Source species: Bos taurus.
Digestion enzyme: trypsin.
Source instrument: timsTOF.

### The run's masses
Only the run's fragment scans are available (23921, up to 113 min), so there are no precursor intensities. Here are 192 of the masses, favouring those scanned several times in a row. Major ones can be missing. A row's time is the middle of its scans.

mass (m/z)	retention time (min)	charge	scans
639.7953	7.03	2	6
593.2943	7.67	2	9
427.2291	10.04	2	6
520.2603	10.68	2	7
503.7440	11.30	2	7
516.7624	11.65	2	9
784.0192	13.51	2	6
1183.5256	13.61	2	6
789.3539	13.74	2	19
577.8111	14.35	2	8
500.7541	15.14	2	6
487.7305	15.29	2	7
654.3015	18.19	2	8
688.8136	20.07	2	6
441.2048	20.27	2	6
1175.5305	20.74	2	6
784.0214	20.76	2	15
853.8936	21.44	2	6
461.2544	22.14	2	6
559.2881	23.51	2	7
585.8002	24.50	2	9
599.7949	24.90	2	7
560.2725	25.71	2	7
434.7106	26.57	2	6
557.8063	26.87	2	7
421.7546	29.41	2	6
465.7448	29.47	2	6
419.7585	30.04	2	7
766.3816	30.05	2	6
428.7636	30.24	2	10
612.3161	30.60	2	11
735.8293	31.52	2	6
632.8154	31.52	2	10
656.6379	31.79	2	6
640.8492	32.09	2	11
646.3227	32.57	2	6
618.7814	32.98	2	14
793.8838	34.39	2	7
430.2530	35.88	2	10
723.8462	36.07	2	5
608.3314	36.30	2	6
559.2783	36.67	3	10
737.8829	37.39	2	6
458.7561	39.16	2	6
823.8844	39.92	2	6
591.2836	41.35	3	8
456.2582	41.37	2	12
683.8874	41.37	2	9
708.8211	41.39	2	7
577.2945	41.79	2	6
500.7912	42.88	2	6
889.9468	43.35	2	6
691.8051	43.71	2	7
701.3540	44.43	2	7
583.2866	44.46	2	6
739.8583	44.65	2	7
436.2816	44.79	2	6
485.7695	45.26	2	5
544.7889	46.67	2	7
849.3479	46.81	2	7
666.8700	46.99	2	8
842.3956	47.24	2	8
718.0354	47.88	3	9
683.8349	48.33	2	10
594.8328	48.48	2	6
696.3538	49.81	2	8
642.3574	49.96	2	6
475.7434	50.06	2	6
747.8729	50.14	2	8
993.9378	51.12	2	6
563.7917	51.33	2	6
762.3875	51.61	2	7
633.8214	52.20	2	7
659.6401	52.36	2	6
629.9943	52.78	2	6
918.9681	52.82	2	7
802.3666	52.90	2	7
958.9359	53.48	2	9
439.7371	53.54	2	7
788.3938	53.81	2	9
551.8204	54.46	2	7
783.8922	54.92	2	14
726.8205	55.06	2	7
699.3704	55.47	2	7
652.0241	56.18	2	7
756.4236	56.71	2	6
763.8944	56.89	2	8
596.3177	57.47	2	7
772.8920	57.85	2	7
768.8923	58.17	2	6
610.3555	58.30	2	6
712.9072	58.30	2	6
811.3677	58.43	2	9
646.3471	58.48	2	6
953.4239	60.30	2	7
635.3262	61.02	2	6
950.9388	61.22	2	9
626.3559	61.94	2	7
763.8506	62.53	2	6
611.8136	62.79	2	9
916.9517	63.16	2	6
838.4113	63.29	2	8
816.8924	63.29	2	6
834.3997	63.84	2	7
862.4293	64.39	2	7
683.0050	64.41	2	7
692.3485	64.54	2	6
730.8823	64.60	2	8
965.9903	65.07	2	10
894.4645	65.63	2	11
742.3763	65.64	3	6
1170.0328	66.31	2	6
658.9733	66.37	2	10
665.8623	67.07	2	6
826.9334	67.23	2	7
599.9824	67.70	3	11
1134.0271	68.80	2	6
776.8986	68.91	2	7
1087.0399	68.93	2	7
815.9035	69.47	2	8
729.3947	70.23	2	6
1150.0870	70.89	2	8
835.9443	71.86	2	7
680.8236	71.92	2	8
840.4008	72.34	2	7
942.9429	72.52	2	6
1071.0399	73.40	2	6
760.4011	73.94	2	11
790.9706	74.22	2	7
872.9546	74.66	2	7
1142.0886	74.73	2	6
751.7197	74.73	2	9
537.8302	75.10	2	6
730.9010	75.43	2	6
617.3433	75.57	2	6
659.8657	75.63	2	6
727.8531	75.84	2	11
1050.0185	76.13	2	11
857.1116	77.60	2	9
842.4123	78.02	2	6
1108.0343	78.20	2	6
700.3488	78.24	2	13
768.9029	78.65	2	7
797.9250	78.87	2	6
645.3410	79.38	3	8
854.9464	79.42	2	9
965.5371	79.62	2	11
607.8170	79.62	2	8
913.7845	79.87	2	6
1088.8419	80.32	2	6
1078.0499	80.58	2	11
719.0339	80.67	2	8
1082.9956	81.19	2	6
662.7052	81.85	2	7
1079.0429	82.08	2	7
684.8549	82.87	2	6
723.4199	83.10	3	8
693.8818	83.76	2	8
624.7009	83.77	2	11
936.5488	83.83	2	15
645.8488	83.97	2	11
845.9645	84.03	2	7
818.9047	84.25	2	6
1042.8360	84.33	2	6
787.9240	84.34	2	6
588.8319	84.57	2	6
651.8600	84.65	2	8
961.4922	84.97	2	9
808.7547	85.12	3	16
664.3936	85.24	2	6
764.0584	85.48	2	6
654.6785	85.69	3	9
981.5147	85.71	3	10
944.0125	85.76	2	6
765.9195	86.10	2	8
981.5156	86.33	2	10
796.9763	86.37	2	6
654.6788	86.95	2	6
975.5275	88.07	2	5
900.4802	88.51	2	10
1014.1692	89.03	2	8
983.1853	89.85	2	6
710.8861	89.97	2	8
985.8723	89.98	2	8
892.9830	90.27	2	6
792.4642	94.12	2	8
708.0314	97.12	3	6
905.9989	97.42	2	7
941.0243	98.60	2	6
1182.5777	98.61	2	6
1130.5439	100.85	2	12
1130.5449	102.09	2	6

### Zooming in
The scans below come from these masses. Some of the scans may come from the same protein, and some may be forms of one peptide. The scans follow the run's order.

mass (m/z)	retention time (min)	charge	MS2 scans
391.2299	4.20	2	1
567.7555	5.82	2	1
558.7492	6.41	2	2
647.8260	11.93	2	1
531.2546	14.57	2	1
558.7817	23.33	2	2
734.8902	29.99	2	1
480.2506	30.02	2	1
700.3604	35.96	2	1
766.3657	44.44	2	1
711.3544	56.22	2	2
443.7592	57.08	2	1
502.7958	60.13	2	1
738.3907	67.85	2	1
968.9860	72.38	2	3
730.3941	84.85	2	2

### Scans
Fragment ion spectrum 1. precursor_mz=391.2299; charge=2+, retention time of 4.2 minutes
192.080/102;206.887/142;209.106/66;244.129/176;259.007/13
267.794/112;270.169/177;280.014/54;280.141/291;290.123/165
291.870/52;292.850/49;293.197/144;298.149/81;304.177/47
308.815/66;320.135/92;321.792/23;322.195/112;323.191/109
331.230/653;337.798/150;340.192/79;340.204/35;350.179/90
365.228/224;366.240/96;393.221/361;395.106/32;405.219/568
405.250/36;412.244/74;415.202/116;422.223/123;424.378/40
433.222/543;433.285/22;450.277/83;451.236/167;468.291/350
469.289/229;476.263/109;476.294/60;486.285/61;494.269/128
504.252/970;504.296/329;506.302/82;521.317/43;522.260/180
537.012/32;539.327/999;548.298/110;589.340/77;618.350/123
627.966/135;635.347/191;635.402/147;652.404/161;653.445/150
Proposed peptide: ELAHALK
Reliability: 99%
Source protein: NLR family pyrin domain containing 13 (NLRP13, G3MYV6)
Peak labels: {"y5++": 270.169, "int(AHA)": 280.141, "y3": 331.230, "int(LAHA)": 393.221, "b4-H2O": 433.222, "y4-H2O": 450.277, "b4": 451.236, "y4": 468.291, "a5": 494.269, "b5-H2O": 504.252, "b5": 522.260, "y5": 539.327, "b6": 635.347, "y6": 652.404}

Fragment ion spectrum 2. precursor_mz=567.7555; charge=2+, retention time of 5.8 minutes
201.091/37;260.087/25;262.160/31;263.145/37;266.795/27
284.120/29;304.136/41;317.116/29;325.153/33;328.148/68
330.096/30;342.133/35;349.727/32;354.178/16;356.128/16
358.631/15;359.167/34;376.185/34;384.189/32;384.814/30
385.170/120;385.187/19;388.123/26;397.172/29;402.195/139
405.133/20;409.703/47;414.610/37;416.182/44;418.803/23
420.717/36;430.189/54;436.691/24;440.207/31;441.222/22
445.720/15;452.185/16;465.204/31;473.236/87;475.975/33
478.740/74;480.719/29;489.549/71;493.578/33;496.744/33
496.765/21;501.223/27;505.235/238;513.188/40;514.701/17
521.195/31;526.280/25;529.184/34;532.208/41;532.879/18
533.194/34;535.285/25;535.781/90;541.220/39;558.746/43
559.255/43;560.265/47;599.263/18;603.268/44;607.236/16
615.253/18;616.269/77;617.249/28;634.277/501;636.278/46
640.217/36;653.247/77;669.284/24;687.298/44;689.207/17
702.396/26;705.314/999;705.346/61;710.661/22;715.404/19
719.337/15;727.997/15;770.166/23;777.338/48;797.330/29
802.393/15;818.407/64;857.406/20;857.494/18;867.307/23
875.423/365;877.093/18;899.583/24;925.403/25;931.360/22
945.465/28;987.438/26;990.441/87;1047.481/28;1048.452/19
Proposed peptide: SGDGLAEENSR
Reliability: 99%
Source protein: Oxysterol-binding protein (OSBPL3, F1MLJ5)
Peak labels: {"b3": 260.087, "y3-NH3": 359.167, "a5": 402.195, "y7++": 409.703, "b5": 430.189, "a6": 473.236, "b6": 501.223, "y4": 505.235, "precursor-H2O++": 558.746, "y5-H2O": 616.269, "y5-NH3": 617.249, "y5": 634.277, "y6-H2O": 687.298, "y6": 705.314, "y7": 818.407, "y8-H2O": 857.406, "y8": 875.423, "y9": 990.441, "y10": 1047.481}

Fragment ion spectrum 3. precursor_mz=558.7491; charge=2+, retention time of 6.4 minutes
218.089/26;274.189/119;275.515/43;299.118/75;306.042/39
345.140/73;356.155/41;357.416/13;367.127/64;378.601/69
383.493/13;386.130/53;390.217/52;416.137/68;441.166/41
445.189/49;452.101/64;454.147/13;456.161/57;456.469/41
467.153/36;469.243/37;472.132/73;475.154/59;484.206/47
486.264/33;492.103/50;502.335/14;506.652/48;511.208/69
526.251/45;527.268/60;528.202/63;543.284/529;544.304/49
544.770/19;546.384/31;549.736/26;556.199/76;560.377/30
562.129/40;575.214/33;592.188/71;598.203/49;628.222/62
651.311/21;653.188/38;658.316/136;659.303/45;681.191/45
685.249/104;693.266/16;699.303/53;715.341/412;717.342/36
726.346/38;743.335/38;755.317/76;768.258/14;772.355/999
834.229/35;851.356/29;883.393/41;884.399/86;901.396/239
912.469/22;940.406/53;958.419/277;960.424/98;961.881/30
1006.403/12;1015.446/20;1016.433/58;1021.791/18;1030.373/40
Proposed peptide: TGGEGGDGPDVR
Reliability: 99%
Source protein: GAGE domain-containing protein (A0AAA9SJU1)
Peak labels: {"y2": 274.189, "b4": 345.140, "b6-H2O": 441.166, "y4-NH3": 469.243, "y4": 486.264, "y5": 543.284, "precursor-H2O++": 549.736, "b7-H2O": 556.199, "y6": 658.316, "y7": 715.341, "y8-NH3": 755.317, "y8": 772.355, "y9-H2O": 883.393, "y9": 901.396, "y10-H2O": 940.406, "y10": 958.419, "y11": 1015.446}

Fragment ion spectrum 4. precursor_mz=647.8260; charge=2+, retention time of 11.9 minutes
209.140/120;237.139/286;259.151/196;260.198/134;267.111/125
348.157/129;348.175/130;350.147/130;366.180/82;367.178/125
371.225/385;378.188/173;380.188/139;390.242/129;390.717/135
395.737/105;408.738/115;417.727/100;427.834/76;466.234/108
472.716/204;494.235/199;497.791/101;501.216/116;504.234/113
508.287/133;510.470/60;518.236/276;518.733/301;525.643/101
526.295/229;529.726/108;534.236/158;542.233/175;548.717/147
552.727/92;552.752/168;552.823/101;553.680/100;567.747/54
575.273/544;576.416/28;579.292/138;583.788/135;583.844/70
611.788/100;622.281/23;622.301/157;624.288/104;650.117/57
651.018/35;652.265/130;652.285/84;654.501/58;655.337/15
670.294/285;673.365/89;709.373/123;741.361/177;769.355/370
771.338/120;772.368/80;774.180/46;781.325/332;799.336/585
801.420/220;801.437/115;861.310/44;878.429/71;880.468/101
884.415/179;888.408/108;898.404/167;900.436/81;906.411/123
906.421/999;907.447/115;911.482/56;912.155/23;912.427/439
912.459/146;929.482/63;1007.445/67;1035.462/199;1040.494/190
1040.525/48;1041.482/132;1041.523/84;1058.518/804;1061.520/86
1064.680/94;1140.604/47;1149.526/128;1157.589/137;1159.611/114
Proposed peptide: HVEQGAFHELK
Reliability: 99%
Source protein: Integrin beta (ITGB4, E1B864)
Peak labels: {"a2": 209.140, "b2": 237.139, "y2": 260.198, "b3": 366.180, "y3-H2O": 371.225, "b4": 494.235, "y4-H2O": 508.287, "b9++": 518.236, "b9++ iso1": 518.733, "y4": 526.295, "b5-NH3": 534.236, "y10++": 579.292, "b6": 622.301, "y5": 673.365, "b7": 769.355, "y7": 801.420, "a8": 878.429, "b8-H2O": 888.408, "b8": 906.421, "y8-H2O": 911.482, "y8-NH3": 912.459, "y8": 929.482, "b9": 1035.462, "y9-H2O": 1040.525, "y9-NH3": 1041.482, "y9": 1058.518, "y10": 1157.589}

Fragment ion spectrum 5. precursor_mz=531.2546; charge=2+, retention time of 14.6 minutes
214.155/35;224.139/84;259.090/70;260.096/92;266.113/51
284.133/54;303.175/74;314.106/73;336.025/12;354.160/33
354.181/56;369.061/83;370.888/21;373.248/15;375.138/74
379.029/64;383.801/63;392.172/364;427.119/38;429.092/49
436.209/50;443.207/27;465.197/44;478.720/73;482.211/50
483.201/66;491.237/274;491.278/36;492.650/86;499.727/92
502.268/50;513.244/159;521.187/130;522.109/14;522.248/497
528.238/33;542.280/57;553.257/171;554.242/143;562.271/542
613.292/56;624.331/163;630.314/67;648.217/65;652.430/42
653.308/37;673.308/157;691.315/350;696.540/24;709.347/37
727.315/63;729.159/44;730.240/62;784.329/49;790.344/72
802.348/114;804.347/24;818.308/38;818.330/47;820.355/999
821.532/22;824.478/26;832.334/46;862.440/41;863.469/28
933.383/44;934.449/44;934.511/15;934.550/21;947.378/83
Proposed peptide: QLEEAVGC[Carbamidomethyl]R
Reliability: 99%
Source protein: NLR family pyrin domain containing 13 (NLRP13, G3MYV6)
Peak labels: {"a2": 214.155, "b2-H2O": 224.139, "int(EE)": 259.090, "b3-NH3": 354.160, "y3-NH3": 375.138, "y3": 392.172, "b4-NH3": 483.201, "y4": 491.237, "precursor-H2O++": 522.248, "b5-H2O": 553.257, "b5-NH3": 554.242, "y5": 562.271, "b6-NH3": 653.308, "y6-H2O": 673.308, "y6": 691.315, "b7-H2O": 709.347, "y7-H2O": 802.348, "y7": 820.355}

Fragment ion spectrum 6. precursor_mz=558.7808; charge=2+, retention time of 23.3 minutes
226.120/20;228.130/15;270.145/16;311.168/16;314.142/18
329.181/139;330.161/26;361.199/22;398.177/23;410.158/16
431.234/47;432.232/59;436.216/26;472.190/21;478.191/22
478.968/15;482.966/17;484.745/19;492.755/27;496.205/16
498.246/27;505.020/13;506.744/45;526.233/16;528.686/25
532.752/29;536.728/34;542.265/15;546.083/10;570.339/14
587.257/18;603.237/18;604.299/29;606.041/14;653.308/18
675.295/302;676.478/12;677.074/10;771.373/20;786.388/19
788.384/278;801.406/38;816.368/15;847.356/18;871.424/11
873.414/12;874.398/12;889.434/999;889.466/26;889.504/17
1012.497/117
Proposed peptide: NITLDEAGQR
Reliability: 90%
Source protein: Plasma membrane ascorbate-dependent reductase CYBRD1 (CYBRD1, F1MLZ1)
Peak labels: {"b3-H2O": 311.168, "b3": 329.181, "int(TLD)": 330.161, "y4": 431.234, "y8-H2O++": 436.216, "y9-H2O++": 492.755, "y5-H2O": 542.265, "y6": 675.295, "y7": 788.384, "y8-H2O": 871.424, "y8": 889.434}

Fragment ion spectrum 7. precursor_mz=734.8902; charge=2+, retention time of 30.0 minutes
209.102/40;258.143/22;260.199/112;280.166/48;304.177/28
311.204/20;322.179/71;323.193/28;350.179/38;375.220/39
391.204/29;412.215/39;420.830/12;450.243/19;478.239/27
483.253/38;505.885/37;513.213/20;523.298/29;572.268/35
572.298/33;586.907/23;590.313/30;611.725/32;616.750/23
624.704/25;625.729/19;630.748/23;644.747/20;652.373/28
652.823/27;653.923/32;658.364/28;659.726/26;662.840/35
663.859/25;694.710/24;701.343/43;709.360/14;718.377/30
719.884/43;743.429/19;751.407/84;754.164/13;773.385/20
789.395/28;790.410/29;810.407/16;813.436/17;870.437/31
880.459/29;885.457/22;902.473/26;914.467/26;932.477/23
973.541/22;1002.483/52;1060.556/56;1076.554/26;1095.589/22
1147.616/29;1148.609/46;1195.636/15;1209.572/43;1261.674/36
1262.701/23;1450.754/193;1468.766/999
Proposed peptide: HALSSALAQNTDLK
Reliability: 99%
Source protein: Oxysterol-binding protein (OSBPL3, F1MLJ5)
Peak labels: {"b2": 209.102, "y2": 260.199, "b3-H2O": 304.177, "y3": 375.220, "b4-H2O": 391.204, "b5-H2O": 478.239, "y5-H2O": 572.298, "y5": 590.313, "b13-H2O++": 652.823, "y6-NH3": 701.343, "y6": 718.377, "b8": 751.407, "y7": 789.395, "y8-NH3": 885.457, "y9": 973.541, "y10": 1060.556, "b11-H2O": 1076.554, "y11": 1147.616, "b12": 1209.572, "precursor": 1468.766}

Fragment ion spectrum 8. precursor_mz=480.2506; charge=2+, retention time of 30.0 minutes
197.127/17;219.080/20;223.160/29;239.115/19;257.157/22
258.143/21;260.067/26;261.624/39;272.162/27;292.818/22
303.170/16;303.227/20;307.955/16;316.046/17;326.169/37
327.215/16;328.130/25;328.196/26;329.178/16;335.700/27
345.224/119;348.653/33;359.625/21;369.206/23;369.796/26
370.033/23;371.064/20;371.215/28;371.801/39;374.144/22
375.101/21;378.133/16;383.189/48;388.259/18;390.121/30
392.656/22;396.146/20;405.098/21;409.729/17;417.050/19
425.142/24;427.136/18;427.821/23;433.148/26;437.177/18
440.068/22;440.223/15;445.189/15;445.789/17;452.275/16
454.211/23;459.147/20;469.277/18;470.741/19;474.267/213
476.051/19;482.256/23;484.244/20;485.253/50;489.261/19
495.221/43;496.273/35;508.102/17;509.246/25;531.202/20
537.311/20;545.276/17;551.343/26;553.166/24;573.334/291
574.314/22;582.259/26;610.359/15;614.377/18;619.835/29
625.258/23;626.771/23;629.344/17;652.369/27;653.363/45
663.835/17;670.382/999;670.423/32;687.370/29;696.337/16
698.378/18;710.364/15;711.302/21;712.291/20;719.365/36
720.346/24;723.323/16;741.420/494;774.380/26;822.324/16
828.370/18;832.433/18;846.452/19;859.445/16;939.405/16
Proposed peptide: SMAPVEGLR
Reliability: 99%
Source protein: NLR family pyrin domain containing 13 (NLRP13, G3MYV6)
Peak labels: {"int(PV)": 197.127, "b2": 219.080, "int(PVE)": 326.169, "y3-H2O": 327.215, "y3-NH3": 328.196, "y6++": 335.700, "y3": 345.224, "y7++": 371.215, "int(PVEG)": 383.189, "y4": 474.267, "int(PVEGL)": 496.273, "y5": 573.334, "y6-H2O": 652.369, "y6-NH3": 653.363, "y6": 670.382, "y7": 741.420}

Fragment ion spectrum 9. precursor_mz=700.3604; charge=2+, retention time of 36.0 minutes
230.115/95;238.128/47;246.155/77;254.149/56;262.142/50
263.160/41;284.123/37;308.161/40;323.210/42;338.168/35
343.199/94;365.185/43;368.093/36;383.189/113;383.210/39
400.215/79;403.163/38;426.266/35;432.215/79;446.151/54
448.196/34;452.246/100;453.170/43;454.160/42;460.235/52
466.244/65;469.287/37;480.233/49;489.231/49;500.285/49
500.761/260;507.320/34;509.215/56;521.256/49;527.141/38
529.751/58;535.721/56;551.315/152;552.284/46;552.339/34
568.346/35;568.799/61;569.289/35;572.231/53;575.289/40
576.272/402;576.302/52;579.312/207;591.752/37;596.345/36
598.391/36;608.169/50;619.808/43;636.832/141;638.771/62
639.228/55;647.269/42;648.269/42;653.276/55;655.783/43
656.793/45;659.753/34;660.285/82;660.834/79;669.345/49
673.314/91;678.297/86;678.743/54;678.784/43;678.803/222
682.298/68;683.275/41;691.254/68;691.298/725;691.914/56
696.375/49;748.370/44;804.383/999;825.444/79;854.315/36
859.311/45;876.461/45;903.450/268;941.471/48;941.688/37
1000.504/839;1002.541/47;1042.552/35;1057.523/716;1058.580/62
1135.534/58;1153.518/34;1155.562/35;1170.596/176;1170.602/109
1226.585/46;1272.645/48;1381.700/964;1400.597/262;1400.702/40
Proposed peptide: QTLGPVIDSGGEAR
Reliability: 99%
Source protein: Oxysterol-binding protein (OSBPL3, F1MLJ5)
Peak labels: {"b2": 230.115, "y2": 246.155, "int(GPV)": 254.149, "b3": 343.199, "b4-NH3": 383.189, "b4": 400.215, "y4": 432.215, "y10++": 500.761, "a6": 568.346, "int(PVIDSG)": 569.289, "y6": 576.272, "b6-NH3": 579.312, "b6": 596.345, "y7": 691.298, "y8": 804.383, "y9": 903.450, "y10": 1000.504, "y11": 1057.523, "y12": 1170.602}

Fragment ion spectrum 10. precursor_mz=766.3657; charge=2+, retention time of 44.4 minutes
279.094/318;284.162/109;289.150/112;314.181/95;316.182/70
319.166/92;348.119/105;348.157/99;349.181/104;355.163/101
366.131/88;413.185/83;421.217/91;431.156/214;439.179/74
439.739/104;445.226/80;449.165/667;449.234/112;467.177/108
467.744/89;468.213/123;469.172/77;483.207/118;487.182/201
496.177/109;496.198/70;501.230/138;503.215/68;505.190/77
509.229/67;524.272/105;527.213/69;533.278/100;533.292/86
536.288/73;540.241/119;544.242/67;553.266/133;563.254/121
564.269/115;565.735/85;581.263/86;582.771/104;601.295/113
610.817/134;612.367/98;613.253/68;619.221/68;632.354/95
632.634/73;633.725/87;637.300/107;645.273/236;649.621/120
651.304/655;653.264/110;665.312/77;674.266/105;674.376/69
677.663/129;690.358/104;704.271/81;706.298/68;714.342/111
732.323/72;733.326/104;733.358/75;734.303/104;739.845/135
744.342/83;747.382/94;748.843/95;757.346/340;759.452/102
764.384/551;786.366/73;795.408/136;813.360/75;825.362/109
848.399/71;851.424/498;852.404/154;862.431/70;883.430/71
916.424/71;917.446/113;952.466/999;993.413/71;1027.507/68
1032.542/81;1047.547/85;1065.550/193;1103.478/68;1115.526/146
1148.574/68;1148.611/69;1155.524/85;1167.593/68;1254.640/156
Proposed peptide: DYSTLTSLSSQSSR
Reliability: 99%
Source protein: Integrin beta (ITGB4, E1B864)
Peak labels: {"b2": 279.094, "b3-H2O": 348.119, "y3": 349.181, "b3": 366.131, "a4": 439.179, "b4-H2O": 449.165, "b4": 467.177, "y10-H2O++": 524.272, "y10++": 533.278, "y5": 564.269, "y6": 651.304, "precursor-H2O++": 757.346, "y7": 764.384, "y8": 851.424, "y9": 952.466, "y10-H2O": 1047.547, "y10": 1065.550, "y11-H2O": 1148.574}

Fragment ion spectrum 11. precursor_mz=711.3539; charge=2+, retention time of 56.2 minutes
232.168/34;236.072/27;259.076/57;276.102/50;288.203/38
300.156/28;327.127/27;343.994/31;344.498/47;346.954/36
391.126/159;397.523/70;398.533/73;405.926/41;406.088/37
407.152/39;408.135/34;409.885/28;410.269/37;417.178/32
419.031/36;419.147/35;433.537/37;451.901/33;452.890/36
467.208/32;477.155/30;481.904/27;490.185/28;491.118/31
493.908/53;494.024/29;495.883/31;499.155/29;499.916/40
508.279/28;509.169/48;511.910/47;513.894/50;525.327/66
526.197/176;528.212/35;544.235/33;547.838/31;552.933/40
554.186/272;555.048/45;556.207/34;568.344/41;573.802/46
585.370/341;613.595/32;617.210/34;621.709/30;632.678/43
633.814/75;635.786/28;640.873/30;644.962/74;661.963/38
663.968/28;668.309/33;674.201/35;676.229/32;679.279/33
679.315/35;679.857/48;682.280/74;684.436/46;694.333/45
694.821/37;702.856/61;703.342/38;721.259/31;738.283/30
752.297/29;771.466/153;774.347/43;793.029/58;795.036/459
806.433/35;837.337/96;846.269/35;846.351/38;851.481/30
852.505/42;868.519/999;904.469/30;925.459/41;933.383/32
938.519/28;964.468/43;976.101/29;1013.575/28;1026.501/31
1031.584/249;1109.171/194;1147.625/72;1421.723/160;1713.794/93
Proposed peptide: M[Oxidation]QDYPSVPTLVR
Reliability: 99%
Source protein: Integrin beta (ITGB4, E1B864)
Peak labels: {"b2-NH3": 259.076, "b2": 276.102, "b3-CH4SO": 327.127, "b3": 391.126, "int(QDY)": 407.152, "a4": 526.197, "b4": 554.186, "y5-NH3": 568.344, "y10++": 573.802, "y5": 585.370, "y6": 684.436, "b6": 738.283, "y7": 771.466, "b7": 837.337, "y8-NH3": 851.481, "y8": 868.519, "y9-H2O": 1013.575, "y9": 1031.584}

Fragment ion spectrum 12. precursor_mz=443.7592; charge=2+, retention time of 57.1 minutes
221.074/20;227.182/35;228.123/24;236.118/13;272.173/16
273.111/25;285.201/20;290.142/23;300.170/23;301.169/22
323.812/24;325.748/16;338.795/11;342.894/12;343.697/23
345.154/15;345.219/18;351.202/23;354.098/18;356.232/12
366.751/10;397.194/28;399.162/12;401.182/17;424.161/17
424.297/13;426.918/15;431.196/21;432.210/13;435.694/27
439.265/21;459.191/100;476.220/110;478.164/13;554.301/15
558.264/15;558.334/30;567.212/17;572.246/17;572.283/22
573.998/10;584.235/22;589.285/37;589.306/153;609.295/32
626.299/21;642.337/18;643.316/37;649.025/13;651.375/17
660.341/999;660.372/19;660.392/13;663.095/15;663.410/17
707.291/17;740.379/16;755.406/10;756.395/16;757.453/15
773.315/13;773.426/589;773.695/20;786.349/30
Proposed peptide: ILALWDR
Reliability: 99%
Source protein: NLR family pyrin domain containing 13 (NLRP13, G3MYV6)
Peak labels: {"int(LW-CO)": 272.173, "y2": 290.142, "int(LW)": 300.170, "y3-NH3": 459.191, "y3": 476.220, "y4-NH3": 572.283, "y4": 589.306, "y5-H2O": 642.337, "y5-NH3": 643.316, "y5": 660.341, "y6-H2O": 755.406, "y6-NH3": 756.395, "y6": 773.426}

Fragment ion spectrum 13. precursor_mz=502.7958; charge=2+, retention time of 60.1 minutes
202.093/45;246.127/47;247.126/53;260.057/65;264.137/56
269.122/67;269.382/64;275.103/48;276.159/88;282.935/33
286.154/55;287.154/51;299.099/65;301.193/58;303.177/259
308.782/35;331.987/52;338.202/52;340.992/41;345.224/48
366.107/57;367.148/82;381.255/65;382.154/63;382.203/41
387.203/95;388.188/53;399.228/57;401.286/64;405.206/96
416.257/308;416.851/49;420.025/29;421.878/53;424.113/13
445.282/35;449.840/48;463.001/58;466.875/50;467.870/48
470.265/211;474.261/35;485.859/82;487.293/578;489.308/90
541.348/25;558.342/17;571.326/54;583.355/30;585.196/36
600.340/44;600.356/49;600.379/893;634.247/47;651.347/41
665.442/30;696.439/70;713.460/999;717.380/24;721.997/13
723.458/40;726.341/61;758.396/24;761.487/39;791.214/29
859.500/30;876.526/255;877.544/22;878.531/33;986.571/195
Proposed peptide: QYLLAIQR
Reliability: 99%
Source protein: Ladinin-1 (A0AAA9RYM6)
Peak labels: {"a2": 264.137, "b2-NH3": 275.103, "y2-NH3": 286.154, "y2": 303.177, "b3-H2O": 387.203, "b3-NH3": 388.188, "y3-NH3": 399.228, "b3": 405.206, "y3": 416.257, "y4-NH3": 470.265, "y4": 487.293, "b5-H2O": 571.326, "y5-NH3": 583.355, "y5": 600.379, "y6-NH3": 696.439, "y6": 713.460, "y7-NH3": 859.500, "y7": 876.526}

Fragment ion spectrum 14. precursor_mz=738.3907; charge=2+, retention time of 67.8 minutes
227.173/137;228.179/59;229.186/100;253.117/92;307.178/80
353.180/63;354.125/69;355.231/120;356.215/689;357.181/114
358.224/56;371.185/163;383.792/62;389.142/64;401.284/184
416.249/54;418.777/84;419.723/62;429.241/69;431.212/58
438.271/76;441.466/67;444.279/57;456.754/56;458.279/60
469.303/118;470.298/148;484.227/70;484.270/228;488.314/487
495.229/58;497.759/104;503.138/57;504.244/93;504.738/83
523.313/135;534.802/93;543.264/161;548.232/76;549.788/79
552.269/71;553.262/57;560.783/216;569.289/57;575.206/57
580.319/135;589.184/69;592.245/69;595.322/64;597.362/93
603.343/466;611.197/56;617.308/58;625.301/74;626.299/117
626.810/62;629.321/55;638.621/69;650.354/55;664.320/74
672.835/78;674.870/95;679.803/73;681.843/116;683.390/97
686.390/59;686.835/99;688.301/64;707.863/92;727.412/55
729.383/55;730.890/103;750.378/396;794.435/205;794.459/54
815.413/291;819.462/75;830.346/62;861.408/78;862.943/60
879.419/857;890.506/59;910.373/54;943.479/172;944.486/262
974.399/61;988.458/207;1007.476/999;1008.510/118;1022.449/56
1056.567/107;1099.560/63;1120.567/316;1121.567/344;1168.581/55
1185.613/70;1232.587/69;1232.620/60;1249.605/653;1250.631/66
Proposed peptide: LLELQEM[Oxidation]DSLLR
Reliability: 99%
Source protein: Integrin beta (ITGB4, E1B864)
Peak labels: {"b2": 227.173, "b3": 356.215, "y3": 401.284, "y7-H2O++": 431.212, "b4": 469.303, "y4-H2O": 470.298, "int(LELQ)": 484.270, "y4": 488.314, "y8-H2O++": 495.229, "y8++": 504.244, "y9-NH3++": 552.269, "y9++": 560.783, "b5": 597.362, "y5": 603.343, "y10++": 625.301, "y11-H2O++": 672.835, "y11++": 681.843, "precursor-H2O++": 729.383, "y6": 750.378, "y7-H2O": 861.408, "y7": 879.419, "y8-CH4SO": 943.479, "b8": 988.458, "y8": 1007.476, "y9-CH4SO": 1056.567, "y9": 1120.567, "y9 iso1": 1121.567, "y10-NH3": 1232.587, "y10": 1249.605}

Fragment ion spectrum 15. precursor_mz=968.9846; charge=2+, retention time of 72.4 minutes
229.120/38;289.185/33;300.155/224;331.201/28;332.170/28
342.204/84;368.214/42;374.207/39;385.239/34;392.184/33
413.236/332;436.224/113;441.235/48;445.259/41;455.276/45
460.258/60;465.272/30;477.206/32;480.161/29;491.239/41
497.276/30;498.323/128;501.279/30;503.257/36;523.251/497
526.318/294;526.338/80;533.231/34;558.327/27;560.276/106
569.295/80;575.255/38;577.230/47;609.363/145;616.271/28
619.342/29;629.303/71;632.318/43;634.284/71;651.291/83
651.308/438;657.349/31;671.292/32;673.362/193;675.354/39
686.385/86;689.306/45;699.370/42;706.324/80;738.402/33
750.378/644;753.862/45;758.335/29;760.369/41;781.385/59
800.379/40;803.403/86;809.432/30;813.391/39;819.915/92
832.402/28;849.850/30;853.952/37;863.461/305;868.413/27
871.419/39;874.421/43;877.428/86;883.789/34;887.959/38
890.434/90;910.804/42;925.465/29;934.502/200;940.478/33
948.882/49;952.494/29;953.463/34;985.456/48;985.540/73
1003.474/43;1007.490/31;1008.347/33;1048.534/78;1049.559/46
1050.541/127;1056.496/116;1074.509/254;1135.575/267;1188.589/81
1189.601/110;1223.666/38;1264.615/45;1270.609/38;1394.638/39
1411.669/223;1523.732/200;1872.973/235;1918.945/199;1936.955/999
Proposed peptide: ALDLLM[Oxidation]ESNAIVQSM[Oxidation]AAK
Reliability: 99%
Source protein: 2-amino-3-ketobutyrate coenzyme A ligase, mitochondrial (GCAT, Q0P5L8)
Peak labels: {"y3": 289.185, "b3": 300.155, "int(LDL)": 342.204, "int(LLM[Oxidation])": 374.207, "b4": 413.236, "y4": 436.224, "a5": 498.323, "y5": 523.251, "b5": 526.318, "y6-NH3": 634.284, "y6": 651.308, "b6": 673.362, "y7-CH4SO": 686.385, "y13++": 706.324, "b7-CH4SO": 738.402, "y7": 750.378, "y14-H2O++": 753.862, "y8": 863.461, "y16-NH3++": 868.413, "b8-H2O": 871.419, "y9": 934.502, "b9-H2O": 985.456, "b9": 1003.474, "y10": 1048.534, "b10-H2O": 1056.496, "b10": 1074.509, "y11": 1135.575, "y12": 1264.615, "y13-NH3": 1394.638, "y13": 1411.669, "precursor": 1936.955}

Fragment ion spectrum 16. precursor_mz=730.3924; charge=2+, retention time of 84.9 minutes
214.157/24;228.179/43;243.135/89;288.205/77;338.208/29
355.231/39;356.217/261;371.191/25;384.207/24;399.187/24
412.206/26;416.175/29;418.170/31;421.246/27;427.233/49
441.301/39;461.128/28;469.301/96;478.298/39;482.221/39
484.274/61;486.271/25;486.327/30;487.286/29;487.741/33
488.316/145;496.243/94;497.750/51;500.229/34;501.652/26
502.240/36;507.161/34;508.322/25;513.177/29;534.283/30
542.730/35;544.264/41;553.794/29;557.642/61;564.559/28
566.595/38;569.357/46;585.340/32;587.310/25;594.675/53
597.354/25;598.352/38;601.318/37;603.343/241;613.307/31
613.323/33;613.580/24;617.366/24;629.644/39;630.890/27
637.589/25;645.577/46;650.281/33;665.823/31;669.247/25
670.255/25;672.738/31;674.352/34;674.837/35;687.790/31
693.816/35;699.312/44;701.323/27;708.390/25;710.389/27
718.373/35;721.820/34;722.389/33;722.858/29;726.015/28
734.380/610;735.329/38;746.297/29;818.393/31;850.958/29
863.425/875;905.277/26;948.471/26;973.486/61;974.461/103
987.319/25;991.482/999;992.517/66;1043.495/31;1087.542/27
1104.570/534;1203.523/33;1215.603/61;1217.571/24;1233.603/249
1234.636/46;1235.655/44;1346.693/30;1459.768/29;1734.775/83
Against scan 14, this peptide measures about 16.00 Da lighter. The peaks in common include scan 14's b3, b4, b5, y4 and y5. Moved by the same mass, divided by the ion's charge: that scan's y6 to 734.380, y7 to 863.425, y8 to 991.482, y8++ to 496.243, y9 to 1104.570.
Proposed peptide: LLELQEMDSLLR
Reliability: 99%
Source protein: Integrin beta (ITGB4, E1B864)
Peak labels: {"int(LE)": 243.135, "y2": 288.205, "b3-H2O": 338.208, "b3": 356.217, "int(ELQ)": 371.191, "b4": 469.301, "int(LELQ)": 484.274, "y8-NH3++": 487.741, "y4": 488.316, "y8++": 496.243, "int(ELQE)": 500.229, "y9-NH3++": 544.264, "y5-H2O": 585.340, "b5": 597.354, "y5": 603.343, "b6-H2O": 708.390, "y6": 734.380, "y7": 863.425, "y8-H2O": 973.486, "y8-NH3": 974.461, "y8": 991.482, "y9-NH3": 1087.542, "y9": 1104.570, "y10-H2O": 1215.603, "y10": 1233.603, "y11": 1346.693, "precursor": 1459.768}

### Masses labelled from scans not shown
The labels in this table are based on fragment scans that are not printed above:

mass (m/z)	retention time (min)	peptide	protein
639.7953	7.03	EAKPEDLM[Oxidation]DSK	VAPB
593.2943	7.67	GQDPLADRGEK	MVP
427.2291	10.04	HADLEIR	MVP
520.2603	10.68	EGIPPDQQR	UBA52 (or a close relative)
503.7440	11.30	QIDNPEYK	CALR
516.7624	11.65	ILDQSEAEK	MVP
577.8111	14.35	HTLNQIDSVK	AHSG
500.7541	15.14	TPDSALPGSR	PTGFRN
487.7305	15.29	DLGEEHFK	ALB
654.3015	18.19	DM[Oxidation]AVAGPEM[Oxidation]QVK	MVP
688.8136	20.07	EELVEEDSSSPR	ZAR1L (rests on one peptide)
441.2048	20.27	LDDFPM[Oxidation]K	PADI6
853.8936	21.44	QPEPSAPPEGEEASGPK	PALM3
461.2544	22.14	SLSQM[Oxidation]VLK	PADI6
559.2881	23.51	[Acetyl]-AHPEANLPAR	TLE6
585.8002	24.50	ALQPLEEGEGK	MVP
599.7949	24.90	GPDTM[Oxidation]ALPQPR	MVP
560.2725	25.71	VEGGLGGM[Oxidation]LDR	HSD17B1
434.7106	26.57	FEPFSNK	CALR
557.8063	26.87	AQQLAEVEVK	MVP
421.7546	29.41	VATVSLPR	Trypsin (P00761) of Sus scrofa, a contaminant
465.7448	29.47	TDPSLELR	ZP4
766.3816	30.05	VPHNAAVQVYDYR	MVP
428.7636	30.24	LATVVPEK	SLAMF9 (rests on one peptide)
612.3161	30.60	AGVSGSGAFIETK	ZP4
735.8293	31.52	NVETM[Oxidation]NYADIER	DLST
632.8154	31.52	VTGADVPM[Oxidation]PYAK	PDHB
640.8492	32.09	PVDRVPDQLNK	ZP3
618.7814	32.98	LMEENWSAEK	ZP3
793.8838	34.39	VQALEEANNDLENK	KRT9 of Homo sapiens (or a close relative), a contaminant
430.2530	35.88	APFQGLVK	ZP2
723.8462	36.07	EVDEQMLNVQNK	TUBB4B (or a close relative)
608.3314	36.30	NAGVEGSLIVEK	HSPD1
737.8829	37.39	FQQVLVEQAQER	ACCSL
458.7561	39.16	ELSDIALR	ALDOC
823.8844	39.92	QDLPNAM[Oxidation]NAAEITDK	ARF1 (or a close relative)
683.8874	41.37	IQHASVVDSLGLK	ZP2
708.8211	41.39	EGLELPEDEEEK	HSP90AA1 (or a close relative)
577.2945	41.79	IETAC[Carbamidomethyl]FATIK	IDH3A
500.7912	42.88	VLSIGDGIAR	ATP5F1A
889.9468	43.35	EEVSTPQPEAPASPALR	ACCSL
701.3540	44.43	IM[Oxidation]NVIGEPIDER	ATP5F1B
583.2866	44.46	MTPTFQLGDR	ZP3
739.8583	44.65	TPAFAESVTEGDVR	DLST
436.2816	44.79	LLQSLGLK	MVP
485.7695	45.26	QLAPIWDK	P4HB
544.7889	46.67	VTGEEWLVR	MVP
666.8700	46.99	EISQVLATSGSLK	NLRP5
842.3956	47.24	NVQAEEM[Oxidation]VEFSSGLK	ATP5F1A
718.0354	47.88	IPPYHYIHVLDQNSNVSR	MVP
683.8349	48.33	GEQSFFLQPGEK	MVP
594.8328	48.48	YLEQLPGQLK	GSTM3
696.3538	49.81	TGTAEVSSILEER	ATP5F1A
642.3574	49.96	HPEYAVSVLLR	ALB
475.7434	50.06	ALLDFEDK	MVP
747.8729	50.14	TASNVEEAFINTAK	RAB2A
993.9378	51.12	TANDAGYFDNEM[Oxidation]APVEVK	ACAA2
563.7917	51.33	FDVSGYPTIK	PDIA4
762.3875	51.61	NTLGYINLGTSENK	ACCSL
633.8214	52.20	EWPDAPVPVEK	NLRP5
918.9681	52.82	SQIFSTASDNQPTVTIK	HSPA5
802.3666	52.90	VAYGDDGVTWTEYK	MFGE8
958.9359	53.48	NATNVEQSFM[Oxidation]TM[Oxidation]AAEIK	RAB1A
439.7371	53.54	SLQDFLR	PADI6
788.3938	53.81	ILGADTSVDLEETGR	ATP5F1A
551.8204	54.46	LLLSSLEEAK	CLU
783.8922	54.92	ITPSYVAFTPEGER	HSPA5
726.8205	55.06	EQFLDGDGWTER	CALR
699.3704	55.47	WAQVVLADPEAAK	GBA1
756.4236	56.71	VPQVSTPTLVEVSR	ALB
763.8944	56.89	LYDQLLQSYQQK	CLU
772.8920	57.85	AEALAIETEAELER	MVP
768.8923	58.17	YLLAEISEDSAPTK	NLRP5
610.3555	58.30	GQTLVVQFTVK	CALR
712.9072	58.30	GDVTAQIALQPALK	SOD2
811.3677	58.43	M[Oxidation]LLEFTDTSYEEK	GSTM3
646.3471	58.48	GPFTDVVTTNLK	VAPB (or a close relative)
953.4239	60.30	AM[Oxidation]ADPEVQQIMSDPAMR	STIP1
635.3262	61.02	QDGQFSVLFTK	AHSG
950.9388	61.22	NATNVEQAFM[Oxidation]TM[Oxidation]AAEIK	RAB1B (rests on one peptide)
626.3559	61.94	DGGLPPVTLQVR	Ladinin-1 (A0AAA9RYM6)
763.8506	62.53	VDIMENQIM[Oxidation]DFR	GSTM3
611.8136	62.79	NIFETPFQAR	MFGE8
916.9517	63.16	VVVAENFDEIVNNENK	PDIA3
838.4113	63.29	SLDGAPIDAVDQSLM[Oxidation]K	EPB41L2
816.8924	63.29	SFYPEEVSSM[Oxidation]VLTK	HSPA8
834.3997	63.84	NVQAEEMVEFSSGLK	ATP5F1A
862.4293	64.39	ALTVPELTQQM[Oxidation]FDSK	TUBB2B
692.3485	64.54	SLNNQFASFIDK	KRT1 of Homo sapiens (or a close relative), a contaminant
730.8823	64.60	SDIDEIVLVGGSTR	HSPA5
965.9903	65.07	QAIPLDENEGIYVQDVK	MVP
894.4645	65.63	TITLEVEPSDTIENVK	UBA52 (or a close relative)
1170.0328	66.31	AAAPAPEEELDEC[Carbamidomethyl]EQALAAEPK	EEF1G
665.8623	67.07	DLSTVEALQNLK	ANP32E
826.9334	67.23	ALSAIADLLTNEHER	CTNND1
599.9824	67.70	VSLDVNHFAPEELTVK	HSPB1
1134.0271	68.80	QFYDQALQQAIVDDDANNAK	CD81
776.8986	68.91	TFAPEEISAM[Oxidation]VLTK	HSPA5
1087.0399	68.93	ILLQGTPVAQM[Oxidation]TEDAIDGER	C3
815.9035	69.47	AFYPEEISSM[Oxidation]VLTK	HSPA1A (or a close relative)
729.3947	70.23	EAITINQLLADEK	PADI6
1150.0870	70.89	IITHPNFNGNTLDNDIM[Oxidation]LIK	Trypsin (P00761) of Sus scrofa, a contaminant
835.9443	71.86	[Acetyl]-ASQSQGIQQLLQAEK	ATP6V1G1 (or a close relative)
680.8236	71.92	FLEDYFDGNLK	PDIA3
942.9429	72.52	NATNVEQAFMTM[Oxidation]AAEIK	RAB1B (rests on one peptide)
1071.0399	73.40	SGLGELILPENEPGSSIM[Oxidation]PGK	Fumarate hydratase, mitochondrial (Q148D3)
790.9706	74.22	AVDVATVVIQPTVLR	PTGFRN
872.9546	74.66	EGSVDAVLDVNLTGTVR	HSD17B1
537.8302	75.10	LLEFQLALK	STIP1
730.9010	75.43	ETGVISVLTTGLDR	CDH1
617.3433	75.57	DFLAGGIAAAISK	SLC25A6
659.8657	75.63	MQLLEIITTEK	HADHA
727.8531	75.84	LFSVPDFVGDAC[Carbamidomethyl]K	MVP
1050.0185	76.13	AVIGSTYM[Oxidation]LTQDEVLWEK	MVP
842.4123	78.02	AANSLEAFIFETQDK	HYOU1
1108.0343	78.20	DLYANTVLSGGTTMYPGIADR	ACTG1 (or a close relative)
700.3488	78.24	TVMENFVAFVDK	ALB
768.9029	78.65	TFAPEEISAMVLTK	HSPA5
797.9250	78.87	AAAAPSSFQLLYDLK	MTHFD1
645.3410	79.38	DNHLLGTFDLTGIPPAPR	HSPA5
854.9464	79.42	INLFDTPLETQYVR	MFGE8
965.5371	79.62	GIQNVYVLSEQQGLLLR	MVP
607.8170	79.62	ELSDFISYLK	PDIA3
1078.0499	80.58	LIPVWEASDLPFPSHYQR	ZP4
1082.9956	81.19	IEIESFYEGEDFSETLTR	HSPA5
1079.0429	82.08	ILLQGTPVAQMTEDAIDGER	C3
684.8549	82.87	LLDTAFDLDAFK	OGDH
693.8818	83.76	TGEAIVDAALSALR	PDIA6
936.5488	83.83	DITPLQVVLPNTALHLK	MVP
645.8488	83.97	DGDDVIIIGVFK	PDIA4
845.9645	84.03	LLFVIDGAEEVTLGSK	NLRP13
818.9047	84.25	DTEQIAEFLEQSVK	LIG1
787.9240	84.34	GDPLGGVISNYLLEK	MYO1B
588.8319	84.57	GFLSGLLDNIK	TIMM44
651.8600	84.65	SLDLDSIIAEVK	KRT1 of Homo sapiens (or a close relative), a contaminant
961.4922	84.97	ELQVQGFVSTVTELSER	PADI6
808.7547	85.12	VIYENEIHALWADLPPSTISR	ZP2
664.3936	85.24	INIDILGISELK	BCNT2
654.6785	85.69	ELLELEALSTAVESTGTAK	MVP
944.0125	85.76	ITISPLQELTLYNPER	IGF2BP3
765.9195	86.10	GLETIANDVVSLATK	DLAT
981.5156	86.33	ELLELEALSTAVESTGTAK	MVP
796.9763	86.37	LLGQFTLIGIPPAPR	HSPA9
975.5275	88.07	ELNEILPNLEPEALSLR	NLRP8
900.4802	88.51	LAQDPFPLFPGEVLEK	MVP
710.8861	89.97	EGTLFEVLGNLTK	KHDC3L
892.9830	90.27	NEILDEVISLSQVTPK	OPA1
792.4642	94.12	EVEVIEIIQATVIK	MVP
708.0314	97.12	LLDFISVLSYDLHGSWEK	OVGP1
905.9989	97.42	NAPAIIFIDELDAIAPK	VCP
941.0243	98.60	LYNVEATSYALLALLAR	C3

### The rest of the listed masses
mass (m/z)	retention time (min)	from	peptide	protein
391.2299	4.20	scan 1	ELAHALK	NLRP13
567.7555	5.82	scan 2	SGDGLAEENSR	OSBPL3
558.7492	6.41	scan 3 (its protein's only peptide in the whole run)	TGGEGGDGPDVR	GAGE domain-containing protein (A0AAA9SJU1) (rests on one peptide)
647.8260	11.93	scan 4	HVEQGAFHELK	ITGB4
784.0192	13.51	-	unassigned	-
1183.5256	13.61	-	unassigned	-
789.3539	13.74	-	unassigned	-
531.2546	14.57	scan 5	QLEEAVGC[Carbamidomethyl]R	NLRP13
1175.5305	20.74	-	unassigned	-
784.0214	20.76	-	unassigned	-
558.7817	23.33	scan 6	NITLDEAGQR	CYBRD1
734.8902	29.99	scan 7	HALSSALAQNTDLK	OSBPL3
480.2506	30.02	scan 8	SMAPVEGLR	NLRP13
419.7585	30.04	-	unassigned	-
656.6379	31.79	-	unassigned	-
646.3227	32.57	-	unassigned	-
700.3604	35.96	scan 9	QTLGPVIDSGGEAR	OSBPL3
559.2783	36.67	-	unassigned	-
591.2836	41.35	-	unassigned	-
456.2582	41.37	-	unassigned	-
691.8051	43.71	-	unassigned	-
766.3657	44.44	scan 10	DYSTLTSLSSQSSR	ITGB4
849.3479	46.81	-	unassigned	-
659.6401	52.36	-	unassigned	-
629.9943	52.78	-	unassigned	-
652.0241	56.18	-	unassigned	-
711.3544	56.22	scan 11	M[Oxidation]QDYPSVPTLVR	ITGB4
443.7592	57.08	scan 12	ILALWDR	NLRP13
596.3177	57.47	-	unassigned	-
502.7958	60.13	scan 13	QYLLAIQR	Ladinin-1 (A0AAA9RYM6)
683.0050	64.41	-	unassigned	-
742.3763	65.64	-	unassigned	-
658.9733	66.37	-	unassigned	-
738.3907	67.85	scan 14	LLELQEM[Oxidation]DSLLR	ITGB4
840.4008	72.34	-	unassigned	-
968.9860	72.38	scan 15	ALDLLM[Oxidation]ESNAIVQSM[Oxidation]AAK	GCAT
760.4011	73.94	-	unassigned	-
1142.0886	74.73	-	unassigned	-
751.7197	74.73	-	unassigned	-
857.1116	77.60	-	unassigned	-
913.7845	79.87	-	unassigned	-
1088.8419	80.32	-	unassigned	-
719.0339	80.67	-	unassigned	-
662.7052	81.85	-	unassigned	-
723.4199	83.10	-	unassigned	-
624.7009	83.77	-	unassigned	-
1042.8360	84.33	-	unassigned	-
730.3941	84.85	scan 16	LLELQEMDSLLR	ITGB4
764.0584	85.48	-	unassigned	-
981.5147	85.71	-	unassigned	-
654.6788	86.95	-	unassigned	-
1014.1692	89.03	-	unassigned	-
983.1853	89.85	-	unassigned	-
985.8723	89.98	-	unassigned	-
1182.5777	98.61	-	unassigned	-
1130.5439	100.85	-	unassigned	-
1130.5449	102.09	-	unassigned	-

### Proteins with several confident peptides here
- Scans 1, 5, 8 and 12: 4 peptides of NLR family pyrin domain containing 13 (NLRP13, G3MYV6). These scans cover residues 136-142, 543-551, 711-719 and 948-954 of its 1089 residues.
- Scans 2, 7 and 9: 3 peptides of Oxysterol-binding protein (OSBPL3, F1MLJ5). These scans cover residues 382-395, 416-426 and 496-509 of its 887 residues.
- Scans 4, 10, 11, 14 and 16: 4 peptides of Integrin beta (ITGB4, E1B864). These scans cover residues 301-312, 906-916, 1062-1073 and 1502-1515 of its 1814 residues.